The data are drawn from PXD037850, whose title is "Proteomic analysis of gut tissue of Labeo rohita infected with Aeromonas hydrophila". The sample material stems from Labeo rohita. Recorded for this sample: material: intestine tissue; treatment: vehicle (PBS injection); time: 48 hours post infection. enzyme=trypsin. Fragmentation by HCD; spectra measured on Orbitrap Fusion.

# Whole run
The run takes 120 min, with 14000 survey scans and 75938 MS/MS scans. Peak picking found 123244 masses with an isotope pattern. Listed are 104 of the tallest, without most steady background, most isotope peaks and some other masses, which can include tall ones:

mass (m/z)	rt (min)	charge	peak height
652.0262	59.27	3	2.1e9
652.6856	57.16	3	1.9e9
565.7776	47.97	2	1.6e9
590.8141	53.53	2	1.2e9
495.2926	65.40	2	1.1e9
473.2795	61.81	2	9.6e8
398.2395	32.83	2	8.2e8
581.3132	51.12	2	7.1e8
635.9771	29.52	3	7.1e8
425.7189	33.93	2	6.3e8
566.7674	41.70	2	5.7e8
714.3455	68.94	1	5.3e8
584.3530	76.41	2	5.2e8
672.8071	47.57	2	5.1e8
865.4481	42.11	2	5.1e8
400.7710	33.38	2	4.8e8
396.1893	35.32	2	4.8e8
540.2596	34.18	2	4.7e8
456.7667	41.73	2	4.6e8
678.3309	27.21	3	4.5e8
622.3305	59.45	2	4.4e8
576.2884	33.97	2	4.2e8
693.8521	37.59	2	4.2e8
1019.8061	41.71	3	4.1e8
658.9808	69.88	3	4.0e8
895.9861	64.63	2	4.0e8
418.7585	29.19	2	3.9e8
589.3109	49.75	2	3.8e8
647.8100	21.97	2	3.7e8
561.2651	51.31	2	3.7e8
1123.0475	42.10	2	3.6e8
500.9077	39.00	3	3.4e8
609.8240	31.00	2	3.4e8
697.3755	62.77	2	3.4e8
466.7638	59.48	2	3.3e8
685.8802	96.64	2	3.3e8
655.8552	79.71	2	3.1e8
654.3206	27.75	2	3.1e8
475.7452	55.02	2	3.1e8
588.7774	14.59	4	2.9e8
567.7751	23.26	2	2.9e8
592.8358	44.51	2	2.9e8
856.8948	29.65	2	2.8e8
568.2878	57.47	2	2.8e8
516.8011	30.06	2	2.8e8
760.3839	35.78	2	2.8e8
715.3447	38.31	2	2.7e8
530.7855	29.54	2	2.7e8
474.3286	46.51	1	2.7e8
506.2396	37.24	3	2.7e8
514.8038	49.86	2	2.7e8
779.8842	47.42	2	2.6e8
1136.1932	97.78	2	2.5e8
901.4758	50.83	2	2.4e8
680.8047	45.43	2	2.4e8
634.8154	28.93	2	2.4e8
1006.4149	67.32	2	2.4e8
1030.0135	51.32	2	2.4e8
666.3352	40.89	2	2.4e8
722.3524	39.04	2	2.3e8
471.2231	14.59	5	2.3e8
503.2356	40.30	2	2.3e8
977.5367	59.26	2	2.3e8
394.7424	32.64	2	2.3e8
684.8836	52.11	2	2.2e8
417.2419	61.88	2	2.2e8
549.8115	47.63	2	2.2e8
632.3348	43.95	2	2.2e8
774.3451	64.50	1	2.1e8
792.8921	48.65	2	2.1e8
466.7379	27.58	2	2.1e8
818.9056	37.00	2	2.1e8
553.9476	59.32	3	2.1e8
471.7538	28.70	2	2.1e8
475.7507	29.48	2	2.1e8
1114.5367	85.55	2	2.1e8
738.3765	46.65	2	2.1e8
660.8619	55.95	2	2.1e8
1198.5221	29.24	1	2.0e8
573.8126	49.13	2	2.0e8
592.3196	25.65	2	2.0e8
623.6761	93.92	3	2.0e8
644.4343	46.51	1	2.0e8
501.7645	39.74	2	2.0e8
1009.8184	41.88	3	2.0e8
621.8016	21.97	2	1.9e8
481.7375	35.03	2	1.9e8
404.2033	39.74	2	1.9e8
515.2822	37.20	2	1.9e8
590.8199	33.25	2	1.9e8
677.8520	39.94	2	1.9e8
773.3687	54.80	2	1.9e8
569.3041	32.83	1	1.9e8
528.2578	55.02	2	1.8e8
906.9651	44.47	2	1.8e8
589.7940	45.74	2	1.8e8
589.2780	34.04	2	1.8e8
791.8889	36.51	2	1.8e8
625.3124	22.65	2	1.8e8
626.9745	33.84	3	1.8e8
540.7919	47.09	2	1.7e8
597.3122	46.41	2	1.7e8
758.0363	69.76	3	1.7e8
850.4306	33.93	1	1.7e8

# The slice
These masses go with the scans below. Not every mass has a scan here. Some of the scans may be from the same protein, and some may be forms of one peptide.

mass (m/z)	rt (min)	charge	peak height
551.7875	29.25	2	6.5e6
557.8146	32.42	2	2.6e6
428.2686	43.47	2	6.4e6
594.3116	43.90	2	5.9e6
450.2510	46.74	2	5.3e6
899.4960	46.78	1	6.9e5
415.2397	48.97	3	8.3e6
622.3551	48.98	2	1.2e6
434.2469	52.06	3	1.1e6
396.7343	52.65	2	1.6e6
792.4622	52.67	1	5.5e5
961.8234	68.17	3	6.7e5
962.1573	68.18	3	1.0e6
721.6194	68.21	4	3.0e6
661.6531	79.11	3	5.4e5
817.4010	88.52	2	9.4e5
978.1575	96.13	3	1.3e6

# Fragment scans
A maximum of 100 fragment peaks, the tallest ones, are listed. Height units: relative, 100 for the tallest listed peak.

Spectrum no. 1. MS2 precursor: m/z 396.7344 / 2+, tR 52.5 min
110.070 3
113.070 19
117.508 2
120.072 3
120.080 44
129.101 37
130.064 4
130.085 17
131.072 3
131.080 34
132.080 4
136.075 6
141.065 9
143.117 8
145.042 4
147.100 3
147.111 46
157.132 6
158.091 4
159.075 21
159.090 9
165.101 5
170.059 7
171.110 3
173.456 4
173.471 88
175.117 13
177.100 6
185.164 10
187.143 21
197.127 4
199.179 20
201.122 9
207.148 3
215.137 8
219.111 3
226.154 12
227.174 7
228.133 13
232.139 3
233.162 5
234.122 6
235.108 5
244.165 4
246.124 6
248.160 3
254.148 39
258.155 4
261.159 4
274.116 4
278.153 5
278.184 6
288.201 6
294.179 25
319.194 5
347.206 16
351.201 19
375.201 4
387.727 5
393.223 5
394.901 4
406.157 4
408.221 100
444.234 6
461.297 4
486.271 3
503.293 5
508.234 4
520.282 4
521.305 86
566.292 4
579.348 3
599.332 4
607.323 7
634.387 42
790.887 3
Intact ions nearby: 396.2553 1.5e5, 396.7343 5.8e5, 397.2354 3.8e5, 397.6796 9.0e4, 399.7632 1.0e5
Peptide call: GTLLGGFK
Confidence in the match: very high
Protein: Alcohol dehydrogenase 1-like protein (ROHU_028014, A0A498M4S7)
Ion assignments: 147.111 [y1 +K], 294.179 [y2 +F], 351.201 [y3 +G], 408.221 [y4 +G], 521.305 [y5 +L], 261.159 [y5²⁺], 634.387 [y6 +L], 159.075 [b2 +GT], 129.101 [y1-H2O], 130.085 [y1-NH3], 141.065 [b2-H2O], 254.148 [b3-H2O], 131.080 [a2], 244.165 [a3], 387.727 [prec-H2O²⁺], 143.117 [internal-LG-CO], 171.110 [internal-LG], 187.143 [internal-TL-CO], 197.127 [internal-TL-H2O], 199.179 [internal-LL-CO], 215.137 [internal-TL], 227.174 [internal-LL], 228.133 [internal-LGG], 375.201 [internal-LGGF], 120.080 [F immonium]

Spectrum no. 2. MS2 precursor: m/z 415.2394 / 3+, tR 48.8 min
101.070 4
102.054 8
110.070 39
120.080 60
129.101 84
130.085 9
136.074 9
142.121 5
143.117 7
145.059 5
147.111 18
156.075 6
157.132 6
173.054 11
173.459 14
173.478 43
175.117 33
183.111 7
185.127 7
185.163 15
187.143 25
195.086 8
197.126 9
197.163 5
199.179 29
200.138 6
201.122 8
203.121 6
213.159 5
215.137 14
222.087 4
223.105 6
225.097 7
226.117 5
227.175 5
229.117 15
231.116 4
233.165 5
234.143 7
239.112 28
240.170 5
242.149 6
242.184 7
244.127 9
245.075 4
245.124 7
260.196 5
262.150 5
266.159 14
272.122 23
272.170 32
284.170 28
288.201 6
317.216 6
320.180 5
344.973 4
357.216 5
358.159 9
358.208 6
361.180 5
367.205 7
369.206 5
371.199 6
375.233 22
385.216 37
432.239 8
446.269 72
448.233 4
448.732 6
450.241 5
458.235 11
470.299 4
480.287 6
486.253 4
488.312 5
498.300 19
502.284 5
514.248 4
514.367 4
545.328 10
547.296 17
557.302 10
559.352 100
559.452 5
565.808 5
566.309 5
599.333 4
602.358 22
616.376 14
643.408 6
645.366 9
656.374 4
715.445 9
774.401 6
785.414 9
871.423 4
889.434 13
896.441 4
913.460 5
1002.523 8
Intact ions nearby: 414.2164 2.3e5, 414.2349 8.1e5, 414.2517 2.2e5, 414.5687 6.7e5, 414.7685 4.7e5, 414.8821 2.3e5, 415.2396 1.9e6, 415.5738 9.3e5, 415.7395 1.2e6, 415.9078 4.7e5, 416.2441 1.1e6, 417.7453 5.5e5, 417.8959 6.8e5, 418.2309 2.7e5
Peptide call: IKLDEFITHK
Confidence in the match: very high
Protein: Alcohol dehydrogenase 1-like protein (ROHU_028014, A0A498M4S7)
Ion assignments: 147.111 [y1 +K], 284.170 [y2 +H], 385.216 [y3 +T], 498.300 [y4 +I], 645.366 [y5 +F], 774.401 [y6 +E], 889.434 [y7 +D], 1002.523 [y8 +L], 565.808 [y9²⁺ +K], 242.184 [b2 +IK], 599.333 [b5 +LDE], 129.101 [y1-H2O], 130.085 [y1-NH3], 266.159 [y2-H2O], 367.205 [y3-H2O], 480.287 [y4-H2O], 871.423 [y7-H2O], 358.159 [internal-LDE], 486.253 [internal-KLDE], 102.054 [E immonium], 110.070 [H immonium], 120.080 [F immonium], 566.309 [y9²⁺ iso1]

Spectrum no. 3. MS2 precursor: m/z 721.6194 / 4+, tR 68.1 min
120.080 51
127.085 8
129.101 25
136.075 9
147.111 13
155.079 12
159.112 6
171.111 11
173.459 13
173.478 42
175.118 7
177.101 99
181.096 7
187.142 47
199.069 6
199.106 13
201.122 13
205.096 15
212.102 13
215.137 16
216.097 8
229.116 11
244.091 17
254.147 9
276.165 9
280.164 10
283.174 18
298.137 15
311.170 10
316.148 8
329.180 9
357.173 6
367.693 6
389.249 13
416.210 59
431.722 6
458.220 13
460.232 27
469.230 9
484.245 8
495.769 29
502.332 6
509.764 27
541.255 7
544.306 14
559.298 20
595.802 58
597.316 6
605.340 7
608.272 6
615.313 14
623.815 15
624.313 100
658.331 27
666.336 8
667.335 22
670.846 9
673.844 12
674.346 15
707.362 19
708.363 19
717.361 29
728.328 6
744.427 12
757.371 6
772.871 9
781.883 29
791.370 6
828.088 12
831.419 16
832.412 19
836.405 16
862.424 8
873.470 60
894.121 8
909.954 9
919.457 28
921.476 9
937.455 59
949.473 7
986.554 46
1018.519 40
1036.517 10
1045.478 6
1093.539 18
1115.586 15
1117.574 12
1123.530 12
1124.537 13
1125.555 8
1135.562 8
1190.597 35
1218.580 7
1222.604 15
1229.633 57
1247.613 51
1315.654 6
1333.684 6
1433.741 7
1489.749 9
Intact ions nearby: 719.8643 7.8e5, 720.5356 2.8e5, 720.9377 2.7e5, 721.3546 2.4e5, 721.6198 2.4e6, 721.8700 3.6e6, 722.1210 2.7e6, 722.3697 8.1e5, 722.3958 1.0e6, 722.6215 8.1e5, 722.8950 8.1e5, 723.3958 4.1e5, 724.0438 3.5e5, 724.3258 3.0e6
Peptide call: GFPTVLGHEGAGVVESVGPGVTEYKPGDK
Confidence in the match: very high
Protein: Alcohol dehydrogenase 1-like protein (ROHU_028014, A0A498M4S7)
Ion assignments: 147.111 [y1 +K], 416.210 [y4 +PGD], 544.306 [y5 +K], 707.362 [y6 +Y], 836.405 [y7 +E], 937.455 [y8 +T], 469.230 [y8²⁺], 1036.517 [y9 +V], 1093.539 [y10 +G], 1190.597 [y11 +P], 595.802 [y11²⁺], 1247.613 [y12 +G], 624.313 [y12²⁺], 673.844 [y13²⁺ +V], 717.361 [y14²⁺ +S], 781.883 [y15²⁺ +E], 831.419 [y16²⁺ +V], 205.096 [b2 +GF], 1123.530 [b12], 1222.604 [b13 +V], 129.101 [y1-H2O], 919.457 [y8-H2O], 460.232 [y8-H2O²⁺], 1018.519 [y9-H2O], 509.764 [y9-H2O²⁺], 615.313 [y12-H2O²⁺], 708.363 [y14-H2O²⁺], 772.871 [y15-H2O²⁺], 484.245 [b5-H2O], 177.101 [a2], 127.085 [internal-GP-CO], 155.079 [internal-GP], 171.111 [internal-LG], 181.096 [internal-PT-H2O], 199.106 [internal-PT], 201.122 [internal-TV], 212.102 [internal-GPG], 229.116 [internal-VE], 254.147 [internal-VGP], 283.174 [internal-KPG], 298.137 [internal-VES-H2O], 311.170 [internal-VGPG], 316.148 [internal-VES], 120.080 [F immonium], 136.075 [Y immonium], 674.346 [y13²⁺ iso1], 1124.537 [b12 iso1]

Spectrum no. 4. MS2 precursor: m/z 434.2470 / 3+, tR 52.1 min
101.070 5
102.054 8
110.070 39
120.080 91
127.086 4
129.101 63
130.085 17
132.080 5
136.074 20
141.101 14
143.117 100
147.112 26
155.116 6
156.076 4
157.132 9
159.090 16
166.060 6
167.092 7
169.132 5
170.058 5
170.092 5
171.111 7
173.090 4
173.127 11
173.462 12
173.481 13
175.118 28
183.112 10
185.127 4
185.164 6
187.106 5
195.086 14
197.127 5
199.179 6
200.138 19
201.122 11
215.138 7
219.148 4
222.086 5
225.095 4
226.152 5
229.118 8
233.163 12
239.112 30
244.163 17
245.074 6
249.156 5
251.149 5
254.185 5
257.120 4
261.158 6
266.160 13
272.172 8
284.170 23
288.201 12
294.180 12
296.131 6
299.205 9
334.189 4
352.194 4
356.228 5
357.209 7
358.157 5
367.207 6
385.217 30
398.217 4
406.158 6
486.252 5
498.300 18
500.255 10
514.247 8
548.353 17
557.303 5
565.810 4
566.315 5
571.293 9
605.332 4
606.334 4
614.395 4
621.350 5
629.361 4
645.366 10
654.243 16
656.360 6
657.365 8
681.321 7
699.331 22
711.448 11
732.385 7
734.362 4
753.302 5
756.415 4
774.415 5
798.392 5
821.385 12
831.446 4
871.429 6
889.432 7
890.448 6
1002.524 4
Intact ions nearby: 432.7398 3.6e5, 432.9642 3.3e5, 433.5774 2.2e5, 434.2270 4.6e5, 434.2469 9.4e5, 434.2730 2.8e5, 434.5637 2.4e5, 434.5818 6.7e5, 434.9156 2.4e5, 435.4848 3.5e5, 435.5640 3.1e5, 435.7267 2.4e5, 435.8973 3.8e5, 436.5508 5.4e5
Compared with scan 2, this peptide measures about 57.02 Da heavier. Recurring here: that scan's y2, y3, y4, y5, y6, y7, y8 and y9²⁺. Shifted by that mass: scan 2's b2 to 299.205, b5 to 656.360.
Peptide call: (cam)-IKLDEFITHK
Confidence in the match: high
Protein: Alcohol dehydrogenase 1-like protein (ROHU_028014, A0A498M4S7)
Ion assignments: 147.112 [y1 +K], 284.170 [y2 +H], 385.217 [y3 +T], 498.300 [y4 +I], 645.366 [y5 +F], 774.415 [y6 +E], 889.432 [y7 +D], 1002.524 [y8 +L], 565.810 [y9²⁺ +K], 171.111 [b1 +(cam)-I], 299.205 [b2 +K], 656.360 [b5 +LDE], 129.101 [y1-H2O], 130.085 [y1-NH3], 266.160 [y2-H2O], 367.207 [y3-H2O], 871.429 [y7-H2O], 141.101 [b2-H2O²⁺], 143.117 [a1], 352.194 [internal-ITH], 357.209 [internal-KLD], 358.157 [internal-LDE], 486.252 [internal-KLDE], 102.054 [E immonium], 110.070 [H immonium], 120.080 [F immonium], 566.315 [y9²⁺ iso1]

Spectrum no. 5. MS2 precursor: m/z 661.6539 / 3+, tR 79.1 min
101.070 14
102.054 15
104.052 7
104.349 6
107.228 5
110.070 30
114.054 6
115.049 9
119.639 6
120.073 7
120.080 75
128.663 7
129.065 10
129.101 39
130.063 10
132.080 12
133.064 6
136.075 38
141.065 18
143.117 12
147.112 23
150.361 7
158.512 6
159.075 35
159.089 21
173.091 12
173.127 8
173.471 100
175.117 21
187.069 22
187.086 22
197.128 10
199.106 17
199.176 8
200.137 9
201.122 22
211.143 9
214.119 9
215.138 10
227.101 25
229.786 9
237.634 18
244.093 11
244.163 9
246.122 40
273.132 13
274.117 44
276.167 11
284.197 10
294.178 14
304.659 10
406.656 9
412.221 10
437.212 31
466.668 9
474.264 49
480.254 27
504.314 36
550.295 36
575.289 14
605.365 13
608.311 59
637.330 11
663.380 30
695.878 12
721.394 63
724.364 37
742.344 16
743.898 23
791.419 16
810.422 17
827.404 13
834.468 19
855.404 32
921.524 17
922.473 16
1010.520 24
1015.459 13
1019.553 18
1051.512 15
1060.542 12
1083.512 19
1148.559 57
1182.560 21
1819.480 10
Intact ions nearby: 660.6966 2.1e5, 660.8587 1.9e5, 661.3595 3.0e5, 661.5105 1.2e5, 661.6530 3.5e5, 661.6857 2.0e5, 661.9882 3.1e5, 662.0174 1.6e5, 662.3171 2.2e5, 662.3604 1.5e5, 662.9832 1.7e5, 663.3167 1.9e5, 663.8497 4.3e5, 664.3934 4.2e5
Peptide call: SWLNYHVDLMSYPTTR
Confidence in the match: very high
Protein: Alcohol dehydrogenase 1-like protein (ROHU_028014, A0A498M4S7)
Ion assignments: 175.117 [y1 +R], 276.167 [y2 +T], 474.264 [y4 +PT], 237.634 [y4²⁺], 637.330 [y5 +Y], 724.364 [y6 +S], 855.404 [y7 +M], 1083.512 [y9 +DL], 1182.560 [y10 +V], 274.117 [b2 +SW], 1015.459 [b8], 246.122 [a2], 104.052 [M immonium], 110.070 [H immonium], 136.075 [Y immonium], 159.089 [W immonium]
Likely also present: HTQIQILPEMGETPLFK (3+, m/z 661.35): 147.112 [y1], 294.178 [y2], 480.254 [b4], 504.314 [y4], 605.365 [y5], 608.311 [b5], 721.394 [b6], 922.473 [y8], 1051.512 [y9], 1148.559 [y10]

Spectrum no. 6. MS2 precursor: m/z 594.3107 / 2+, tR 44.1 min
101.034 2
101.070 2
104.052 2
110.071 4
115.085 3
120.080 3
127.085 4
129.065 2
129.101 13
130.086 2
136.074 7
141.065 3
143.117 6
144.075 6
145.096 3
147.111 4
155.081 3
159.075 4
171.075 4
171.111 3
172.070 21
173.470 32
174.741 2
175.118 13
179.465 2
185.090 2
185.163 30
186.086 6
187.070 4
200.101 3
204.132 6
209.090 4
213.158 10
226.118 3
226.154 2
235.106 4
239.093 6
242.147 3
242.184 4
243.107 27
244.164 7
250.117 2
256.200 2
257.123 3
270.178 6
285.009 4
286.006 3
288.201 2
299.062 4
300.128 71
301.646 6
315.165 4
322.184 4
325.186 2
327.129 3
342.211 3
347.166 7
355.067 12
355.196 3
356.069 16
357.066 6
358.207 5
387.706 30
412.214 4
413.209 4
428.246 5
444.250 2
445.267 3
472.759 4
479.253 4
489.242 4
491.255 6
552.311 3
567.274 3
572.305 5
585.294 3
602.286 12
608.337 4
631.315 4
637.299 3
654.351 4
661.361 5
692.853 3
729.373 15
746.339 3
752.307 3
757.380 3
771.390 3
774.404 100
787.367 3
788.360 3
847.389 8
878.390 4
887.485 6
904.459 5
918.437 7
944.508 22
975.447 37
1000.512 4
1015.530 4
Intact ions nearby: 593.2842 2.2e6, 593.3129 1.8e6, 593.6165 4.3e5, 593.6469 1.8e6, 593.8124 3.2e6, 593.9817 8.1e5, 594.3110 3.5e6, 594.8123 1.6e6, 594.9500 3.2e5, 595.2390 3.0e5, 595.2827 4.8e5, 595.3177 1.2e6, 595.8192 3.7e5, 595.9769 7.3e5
Peptide call: VLGATDC(cam)LNPK
Confidence in the match: very high
Protein: Alcohol dehydrogenase 1-like protein (ROHU_028014, A0A498M4S7)
Ion assignments: 147.111 [y1 +K], 244.164 [y2 +P], 358.207 [y3 +N], 631.315 [y5 +C(cam)L], 746.339 [y6 +D], 847.389 [y7 +T], 918.437 [y8 +A], 975.447 [y9 +G], 213.158 [b2 +VL], 270.178 [b3 +G], 129.101 [y1-H2O], 130.086 [y1-NH3], 226.154 [y2-H2O], 185.163 [a2], 242.184 [a3], 585.294 [prec-H2O²⁺]

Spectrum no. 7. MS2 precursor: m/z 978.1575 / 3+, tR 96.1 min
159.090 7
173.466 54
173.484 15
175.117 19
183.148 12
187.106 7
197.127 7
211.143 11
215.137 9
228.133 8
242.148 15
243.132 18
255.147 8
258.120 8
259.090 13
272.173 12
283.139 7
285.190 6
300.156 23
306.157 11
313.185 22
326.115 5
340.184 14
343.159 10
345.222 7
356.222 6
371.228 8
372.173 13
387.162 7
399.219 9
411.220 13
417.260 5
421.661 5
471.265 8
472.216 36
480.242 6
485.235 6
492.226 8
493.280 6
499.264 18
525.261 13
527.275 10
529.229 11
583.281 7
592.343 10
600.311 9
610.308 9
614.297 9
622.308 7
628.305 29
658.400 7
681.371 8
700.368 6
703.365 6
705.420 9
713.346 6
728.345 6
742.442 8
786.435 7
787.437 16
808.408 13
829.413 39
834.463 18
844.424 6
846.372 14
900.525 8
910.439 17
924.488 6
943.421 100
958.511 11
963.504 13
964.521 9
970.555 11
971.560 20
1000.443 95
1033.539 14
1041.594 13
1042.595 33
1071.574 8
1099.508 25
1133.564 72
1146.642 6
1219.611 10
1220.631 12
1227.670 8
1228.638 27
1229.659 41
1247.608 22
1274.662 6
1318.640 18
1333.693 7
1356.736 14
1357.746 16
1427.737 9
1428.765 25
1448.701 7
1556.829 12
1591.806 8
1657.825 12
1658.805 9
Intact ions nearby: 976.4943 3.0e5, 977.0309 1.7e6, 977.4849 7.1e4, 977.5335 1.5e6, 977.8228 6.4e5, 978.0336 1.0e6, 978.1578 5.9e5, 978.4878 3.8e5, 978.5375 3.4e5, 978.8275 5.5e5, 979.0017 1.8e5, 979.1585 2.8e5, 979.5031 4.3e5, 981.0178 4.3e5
Peptide call: AAVAWEPNAPLVIEEIEVGPPQEGEMR via the M+1 peak
Confidence in the match: high
Protein: Alcohol dehydrogenase 1-like protein (ROHU_028014, A0A498M4S7)
Ion assignments: 175.117 [y1 +R], 306.157 [y2 +M], 492.226 [y4 +GE], 846.372 [y7 +PQE], 943.421 [y8 +P], 472.216 [y8²⁺], 1000.443 [y9 +G], 1099.508 [y10 +V], 242.148 [b3 +AAV], 313.185 [b4 +A], 499.264 [b5 +W], 628.305 [b6 +E], 910.439 [b9 +PNA], 285.190 [a4], 471.265 [a5], 600.311 [a6], 283.139 [internal-PNA], 372.173 [internal-IEE], 387.162 [internal-AWE], 399.219 [internal-IEVG], 592.343 [internal-PNAPLV], 159.090 [W immonium]

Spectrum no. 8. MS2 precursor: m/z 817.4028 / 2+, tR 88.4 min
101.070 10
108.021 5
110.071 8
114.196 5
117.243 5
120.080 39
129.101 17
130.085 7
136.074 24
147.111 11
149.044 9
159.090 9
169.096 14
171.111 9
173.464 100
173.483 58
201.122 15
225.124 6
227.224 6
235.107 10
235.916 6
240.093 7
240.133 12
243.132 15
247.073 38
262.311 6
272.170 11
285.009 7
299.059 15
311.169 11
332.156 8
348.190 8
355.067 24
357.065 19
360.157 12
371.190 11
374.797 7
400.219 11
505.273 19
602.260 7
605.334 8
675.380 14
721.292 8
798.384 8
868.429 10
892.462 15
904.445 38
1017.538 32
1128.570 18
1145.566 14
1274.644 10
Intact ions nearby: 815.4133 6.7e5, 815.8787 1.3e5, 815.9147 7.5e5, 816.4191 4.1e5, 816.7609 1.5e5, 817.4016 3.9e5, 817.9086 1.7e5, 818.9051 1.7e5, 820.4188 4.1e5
Peptide call: MDLEQINDAVNLMK
Confidence in the match: very high
Protein: Alcohol dehydrogenase 1-like protein (ROHU_028014, A0A498M4S7)
Ion assignments: 147.111 [y1 +K], 505.273 [y4 +NLM], 675.380 [y6 +AV], 904.445 [y8 +ND], 1017.538 [y9 +I], 1274.644 [y11 +EQ], 247.073 [b2 +MD], 360.157 [b3 +L], 129.101 [y1-H2O], 130.085 [y1-NH3], 1128.570 [y10-NH3], 332.156 [a3], 371.190 [internal-LEQ], 101.070 [Q immonium]

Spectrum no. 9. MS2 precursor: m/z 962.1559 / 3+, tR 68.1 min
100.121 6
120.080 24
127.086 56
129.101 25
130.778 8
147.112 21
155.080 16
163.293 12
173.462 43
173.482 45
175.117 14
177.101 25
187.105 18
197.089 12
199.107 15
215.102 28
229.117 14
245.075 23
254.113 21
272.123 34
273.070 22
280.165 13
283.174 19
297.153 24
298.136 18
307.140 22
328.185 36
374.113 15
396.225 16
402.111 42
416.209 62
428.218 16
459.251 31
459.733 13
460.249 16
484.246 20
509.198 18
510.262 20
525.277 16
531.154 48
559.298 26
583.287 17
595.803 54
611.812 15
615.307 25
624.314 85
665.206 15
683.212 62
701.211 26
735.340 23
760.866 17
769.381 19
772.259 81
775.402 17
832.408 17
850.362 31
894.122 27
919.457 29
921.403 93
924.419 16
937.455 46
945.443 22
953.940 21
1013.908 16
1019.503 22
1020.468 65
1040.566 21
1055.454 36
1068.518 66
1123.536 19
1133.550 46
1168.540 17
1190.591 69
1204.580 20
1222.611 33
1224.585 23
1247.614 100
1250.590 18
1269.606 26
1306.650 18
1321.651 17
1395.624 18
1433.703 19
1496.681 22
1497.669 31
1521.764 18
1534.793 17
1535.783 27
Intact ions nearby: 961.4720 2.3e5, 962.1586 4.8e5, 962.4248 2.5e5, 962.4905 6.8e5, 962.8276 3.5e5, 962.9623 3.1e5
Peptide call: GFPTVLGHEGAGVVESVGPGVTEYKPGDK via the M+1 peak
Confidence in the match: high
Protein: Alcohol dehydrogenase 1-like protein (ROHU_028014, A0A498M4S7)
Ion assignments: 147.112 [y1 +K], 416.209 [y4 +PGD], 937.455 [y8], 1190.591 [y11 +PGV], 595.803 [y11²⁺], 1247.614 [y12 +G], 624.314 [y12²⁺], 1433.703 [y14 +SV], 1123.536 [b12], 1222.611 [b13 +V], 611.812 [b13²⁺], 769.381 [b16²⁺ +VES], 129.101 [y1-H2O], 919.457 [y8-H2O], 1019.503 [y9-NH3], 510.262 [y9-NH3²⁺], 615.307 [y12-H2O²⁺], 484.246 [b5-H2O], 1204.580 [b13-H2O], 177.101 [a2], 283.174 [internal-KPG], 328.185 [internal-VVE], 120.080 [F immonium]

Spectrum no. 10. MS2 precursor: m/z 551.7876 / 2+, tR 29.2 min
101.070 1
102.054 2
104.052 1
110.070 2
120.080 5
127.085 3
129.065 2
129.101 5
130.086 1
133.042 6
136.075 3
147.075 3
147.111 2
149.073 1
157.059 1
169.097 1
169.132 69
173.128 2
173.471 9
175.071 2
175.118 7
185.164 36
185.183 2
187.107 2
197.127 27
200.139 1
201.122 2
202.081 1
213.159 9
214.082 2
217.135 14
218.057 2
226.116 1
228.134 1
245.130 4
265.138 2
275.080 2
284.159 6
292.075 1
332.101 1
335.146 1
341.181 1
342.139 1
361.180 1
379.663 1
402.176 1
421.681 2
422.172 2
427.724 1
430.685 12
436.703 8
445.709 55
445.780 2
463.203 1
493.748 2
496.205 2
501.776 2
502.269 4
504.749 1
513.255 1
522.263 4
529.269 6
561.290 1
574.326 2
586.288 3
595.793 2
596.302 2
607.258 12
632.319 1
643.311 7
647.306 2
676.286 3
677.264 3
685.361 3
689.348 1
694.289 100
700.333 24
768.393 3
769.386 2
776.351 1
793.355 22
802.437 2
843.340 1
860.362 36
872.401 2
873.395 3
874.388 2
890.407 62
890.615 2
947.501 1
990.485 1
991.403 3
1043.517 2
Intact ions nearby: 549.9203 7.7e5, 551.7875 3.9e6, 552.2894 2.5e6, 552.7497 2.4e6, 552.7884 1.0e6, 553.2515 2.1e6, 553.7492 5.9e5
Peptide call: VIPVSGSQC(cam)R
Confidence in the match: very high
Protein: Alcohol dehydrogenase 1-like protein (ROHU_028014, A0A498M4S7)
Ion assignments: 175.118 [y1 +R], 335.146 [y2 +C(cam)], 463.203 [y3 +Q], 607.258 [y5 +GS], 694.289 [y6 +S], 793.355 [y7 +V], 890.407 [y8 +P], 445.709 [y8²⁺], 213.159 [b2 +VI], 677.264 [y6-NH3], 872.401 [y8-H2O], 436.703 [y8-H2O²⁺], 185.164 [a2], 169.097 [internal-VS-H2O], 169.132 [internal-PV-CO], 187.107 [internal-VS], 197.127 [internal-PV], 284.159 [internal-PVS], 341.181 [internal-PVSG], 101.070 [Q immonium], 133.042 [C(cam) immonium]
Likely also present: LMC(cam)GGGPAADR (2+, m/z 552.75): 245.130 [b2], 361.180 [y3], 529.269 [y5], 586.288 [y6], 643.311 [y7], 700.333 [y8], 860.362 [y9], 991.403 [y10]

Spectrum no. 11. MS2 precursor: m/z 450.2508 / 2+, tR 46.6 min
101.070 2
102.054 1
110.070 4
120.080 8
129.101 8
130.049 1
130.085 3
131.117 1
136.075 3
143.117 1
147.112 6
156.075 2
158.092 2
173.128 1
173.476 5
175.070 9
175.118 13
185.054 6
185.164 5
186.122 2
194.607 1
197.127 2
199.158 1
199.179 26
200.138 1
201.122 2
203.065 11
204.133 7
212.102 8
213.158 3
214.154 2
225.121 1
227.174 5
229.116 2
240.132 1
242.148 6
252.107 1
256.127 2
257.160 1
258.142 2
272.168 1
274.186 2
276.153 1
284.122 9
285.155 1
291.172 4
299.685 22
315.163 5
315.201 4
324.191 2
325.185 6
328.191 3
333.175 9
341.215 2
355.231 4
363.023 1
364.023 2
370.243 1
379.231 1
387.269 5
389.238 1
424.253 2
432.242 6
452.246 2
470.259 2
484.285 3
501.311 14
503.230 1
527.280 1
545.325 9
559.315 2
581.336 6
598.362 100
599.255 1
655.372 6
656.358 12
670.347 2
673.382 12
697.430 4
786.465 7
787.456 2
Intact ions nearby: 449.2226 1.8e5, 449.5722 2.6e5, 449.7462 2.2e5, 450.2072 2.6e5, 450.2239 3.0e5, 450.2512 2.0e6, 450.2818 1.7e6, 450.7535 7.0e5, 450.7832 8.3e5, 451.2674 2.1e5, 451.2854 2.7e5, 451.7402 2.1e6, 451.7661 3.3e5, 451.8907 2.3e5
Peptide call: DSVPNLVR
Confidence in the match: very high
Protein: Alcohol dehydrogenase 1-like protein (ROHU_028014, A0A498M4S7)
Ion assignments: 175.118 [y1 +R], 274.186 [y2 +V], 387.269 [y3 +L], 501.311 [y4 +N], 598.362 [y5 +P], 299.685 [y5²⁺], 697.430 [y6 +V], 203.065 [b2 +DS], 158.092 [y1-NH3], 257.160 [y2-NH3], 370.243 [y3-NH3], 484.285 [y4-NH3], 581.336 [y5-NH3], 291.172 [y5-NH3²⁺], 185.054 [b2-H2O], 284.122 [b3-H2O], 175.070 [a2], 185.164 [internal-LV-CO], 197.127 [internal-VP], 212.102 [internal-PN], 213.158 [internal-LV], 325.185 [internal-PNL], 424.253 [internal-VPNL]
Likely also present: IIQLVEGK (2+, m/z 450.28): 147.112 [y1], 204.133 [y2], 227.174 [b2], 333.175 [y3], 355.231 [b3], 432.242 [y4], 545.325 [y5], 673.382 [y6], 786.465 [y7]

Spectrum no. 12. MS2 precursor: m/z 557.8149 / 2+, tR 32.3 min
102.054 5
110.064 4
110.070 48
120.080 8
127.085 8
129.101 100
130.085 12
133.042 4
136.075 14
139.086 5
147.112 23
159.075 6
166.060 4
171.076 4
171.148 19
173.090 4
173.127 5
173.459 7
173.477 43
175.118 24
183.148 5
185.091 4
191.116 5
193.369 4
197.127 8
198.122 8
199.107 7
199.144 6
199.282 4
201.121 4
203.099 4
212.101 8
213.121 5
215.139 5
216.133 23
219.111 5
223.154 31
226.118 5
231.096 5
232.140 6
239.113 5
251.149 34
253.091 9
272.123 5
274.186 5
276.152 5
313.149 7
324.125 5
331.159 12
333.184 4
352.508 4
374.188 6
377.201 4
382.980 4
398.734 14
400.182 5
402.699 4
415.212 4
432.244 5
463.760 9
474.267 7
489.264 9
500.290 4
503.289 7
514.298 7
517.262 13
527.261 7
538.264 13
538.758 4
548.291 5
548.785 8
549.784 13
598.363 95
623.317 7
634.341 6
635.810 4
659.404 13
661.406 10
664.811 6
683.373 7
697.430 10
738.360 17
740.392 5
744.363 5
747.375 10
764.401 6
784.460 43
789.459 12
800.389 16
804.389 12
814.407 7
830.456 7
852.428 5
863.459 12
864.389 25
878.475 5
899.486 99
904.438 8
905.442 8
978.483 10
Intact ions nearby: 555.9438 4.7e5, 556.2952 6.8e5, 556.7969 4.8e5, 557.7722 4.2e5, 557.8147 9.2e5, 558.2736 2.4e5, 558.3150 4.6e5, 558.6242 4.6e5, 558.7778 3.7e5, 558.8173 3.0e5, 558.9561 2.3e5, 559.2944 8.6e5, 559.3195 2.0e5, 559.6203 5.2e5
Against scan 11, this peptide measures about 215.13 Da heavier. Recurring here: that scan's y1, y2, y5 and y6.
Peptide call: SKDSVPNLVR
Confidence in the match: very high
Protein: Alcohol dehydrogenase 1-like protein (ROHU_028014, A0A498M4S7)
Ion assignments: 175.118 [y1 +R], 274.186 [y2 +V], 598.363 [y5 +PNL], 697.430 [y6 +V], 784.460 [y7 +S], 899.486 [y8 +D], 514.298 [y9²⁺ +K], 216.133 [b2 +SK], 331.159 [b3 +D], 517.262 [b5 +SV], 198.122 [b2-H2O], 199.107 [b2-NH3], 313.149 [b3-H2O], 400.182 [b4-H2O], 489.264 [a5]

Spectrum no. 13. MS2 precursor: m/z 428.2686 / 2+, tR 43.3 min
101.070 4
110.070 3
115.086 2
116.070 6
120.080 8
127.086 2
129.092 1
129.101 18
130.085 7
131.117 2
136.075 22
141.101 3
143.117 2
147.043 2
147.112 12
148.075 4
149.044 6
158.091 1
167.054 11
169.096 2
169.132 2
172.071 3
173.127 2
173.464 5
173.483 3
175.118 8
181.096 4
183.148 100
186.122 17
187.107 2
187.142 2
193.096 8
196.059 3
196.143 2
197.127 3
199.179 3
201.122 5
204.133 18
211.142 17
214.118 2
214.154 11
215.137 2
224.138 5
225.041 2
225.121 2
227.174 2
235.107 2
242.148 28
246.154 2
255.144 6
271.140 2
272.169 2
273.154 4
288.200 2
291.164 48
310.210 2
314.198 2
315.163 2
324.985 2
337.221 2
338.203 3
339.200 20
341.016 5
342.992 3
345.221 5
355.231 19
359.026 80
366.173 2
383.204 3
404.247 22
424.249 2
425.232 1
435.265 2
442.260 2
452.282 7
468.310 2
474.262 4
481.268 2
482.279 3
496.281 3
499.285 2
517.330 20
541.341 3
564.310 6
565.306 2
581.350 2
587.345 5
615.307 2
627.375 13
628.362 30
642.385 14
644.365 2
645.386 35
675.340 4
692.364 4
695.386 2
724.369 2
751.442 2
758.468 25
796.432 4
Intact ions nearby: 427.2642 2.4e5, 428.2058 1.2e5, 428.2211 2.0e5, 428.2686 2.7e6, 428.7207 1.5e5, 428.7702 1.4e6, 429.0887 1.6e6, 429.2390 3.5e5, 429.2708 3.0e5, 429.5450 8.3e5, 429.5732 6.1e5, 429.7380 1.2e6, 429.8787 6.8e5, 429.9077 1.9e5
Peptide call: PIQLISGK
Confidence in the match: very high
Protein: Alcohol dehydrogenase 1-like protein (ROHU_028014, A0A498M4S7)
Ion assignments: 147.112 [y1 +K], 204.133 [y2 +G], 291.164 [y3 +S], 404.247 [y4 +I], 517.330 [y5 +L], 645.386 [y6 +Q], 758.468 [y7 +I], 211.142 [b2 +PI], 339.200 [b3 +Q], 452.282 [b4 +L], 129.101 [y1-H2O], 130.085 [y1-NH3], 186.122 [y2-H2O], 187.107 [y2-NH3], 273.154 [y3-H2O], 627.375 [y6-H2O], 628.362 [y6-NH3], 183.148 [a2], 173.127 [internal-IS-CO], 199.179 [internal-LI-CO], 201.122 [internal-IS], 214.154 [internal-IQ-CO], 227.174 [internal-LI], 242.148 [internal-IQ], 355.231 [internal-IQL], 442.260 [internal-QLIS], 468.310 [internal-IQLI], 101.070 [Q immonium]

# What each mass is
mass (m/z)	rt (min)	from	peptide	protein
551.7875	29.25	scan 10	VIPVSGSQC(cam)R	Alcohol dehydrogenase 1-like protein (A0A498M4S7)
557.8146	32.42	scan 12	SKDSVPNLVR	Alcohol dehydrogenase 1-like protein (A0A498M4S7)
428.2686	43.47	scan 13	PIQLISGK	Alcohol dehydrogenase 1-like protein (A0A498M4S7)
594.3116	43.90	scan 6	VLGATDC(cam)LNPK	Alcohol dehydrogenase 1-like protein (A0A498M4S7)
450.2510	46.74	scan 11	DSVPNLVR	Alcohol dehydrogenase 1-like protein (A0A498M4S7)
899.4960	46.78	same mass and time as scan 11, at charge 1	DSVPNLVR	Alcohol dehydrogenase 1-like protein (A0A498M4S7)
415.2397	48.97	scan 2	IKLDEFITHK	Alcohol dehydrogenase 1-like protein (A0A498M4S7)
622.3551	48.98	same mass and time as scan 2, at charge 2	IKLDEFITHK	Alcohol dehydrogenase 1-like protein (A0A498M4S7)
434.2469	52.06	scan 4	(cam)-IKLDEFITHK	Alcohol dehydrogenase 1-like protein (A0A498M4S7)
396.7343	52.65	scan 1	GTLLGGFK	Alcohol dehydrogenase 1-like protein (A0A498M4S7)
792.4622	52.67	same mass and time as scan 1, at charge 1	GTLLGGFK	Alcohol dehydrogenase 1-like protein (A0A498M4S7)
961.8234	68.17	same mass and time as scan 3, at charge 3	GFPTVLGHEGAGVVESVGPGVTEYKPGDK	Alcohol dehydrogenase 1-like protein (A0A498M4S7)
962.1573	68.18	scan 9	GFPTVLGHEGAGVVESVGPGVTEYKPGDK via the M+1 peak	Alcohol dehydrogenase 1-like protein (A0A498M4S7)
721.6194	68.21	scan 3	GFPTVLGHEGAGVVESVGPGVTEYKPGDK	Alcohol dehydrogenase 1-like protein (A0A498M4S7)
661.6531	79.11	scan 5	SWLNYHVDLMSYPTTR	Alcohol dehydrogenase 1-like protein (A0A498M4S7)
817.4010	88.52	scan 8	MDLEQINDAVNLMK	Alcohol dehydrogenase 1-like protein (A0A498M4S7)
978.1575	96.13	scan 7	AAVAWEPNAPLVIEEIEVGPPQEGEMR via the M+1 peak	Alcohol dehydrogenase 1-like protein (A0A498M4S7)

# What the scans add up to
- Scans 1, 2, 3, 4, 5, 6, 7, 8, 9, 10, 11, 12 and 13: 11 peptides of Alcohol dehydrogenase 1-like protein (ROHU_028014, A0A498M4S7). These scans cover residues 292-299, 311-320, 327-336, 347-373, 397-435, 451-466, 571-581, 651-658 and 685-698 of its 711 residues.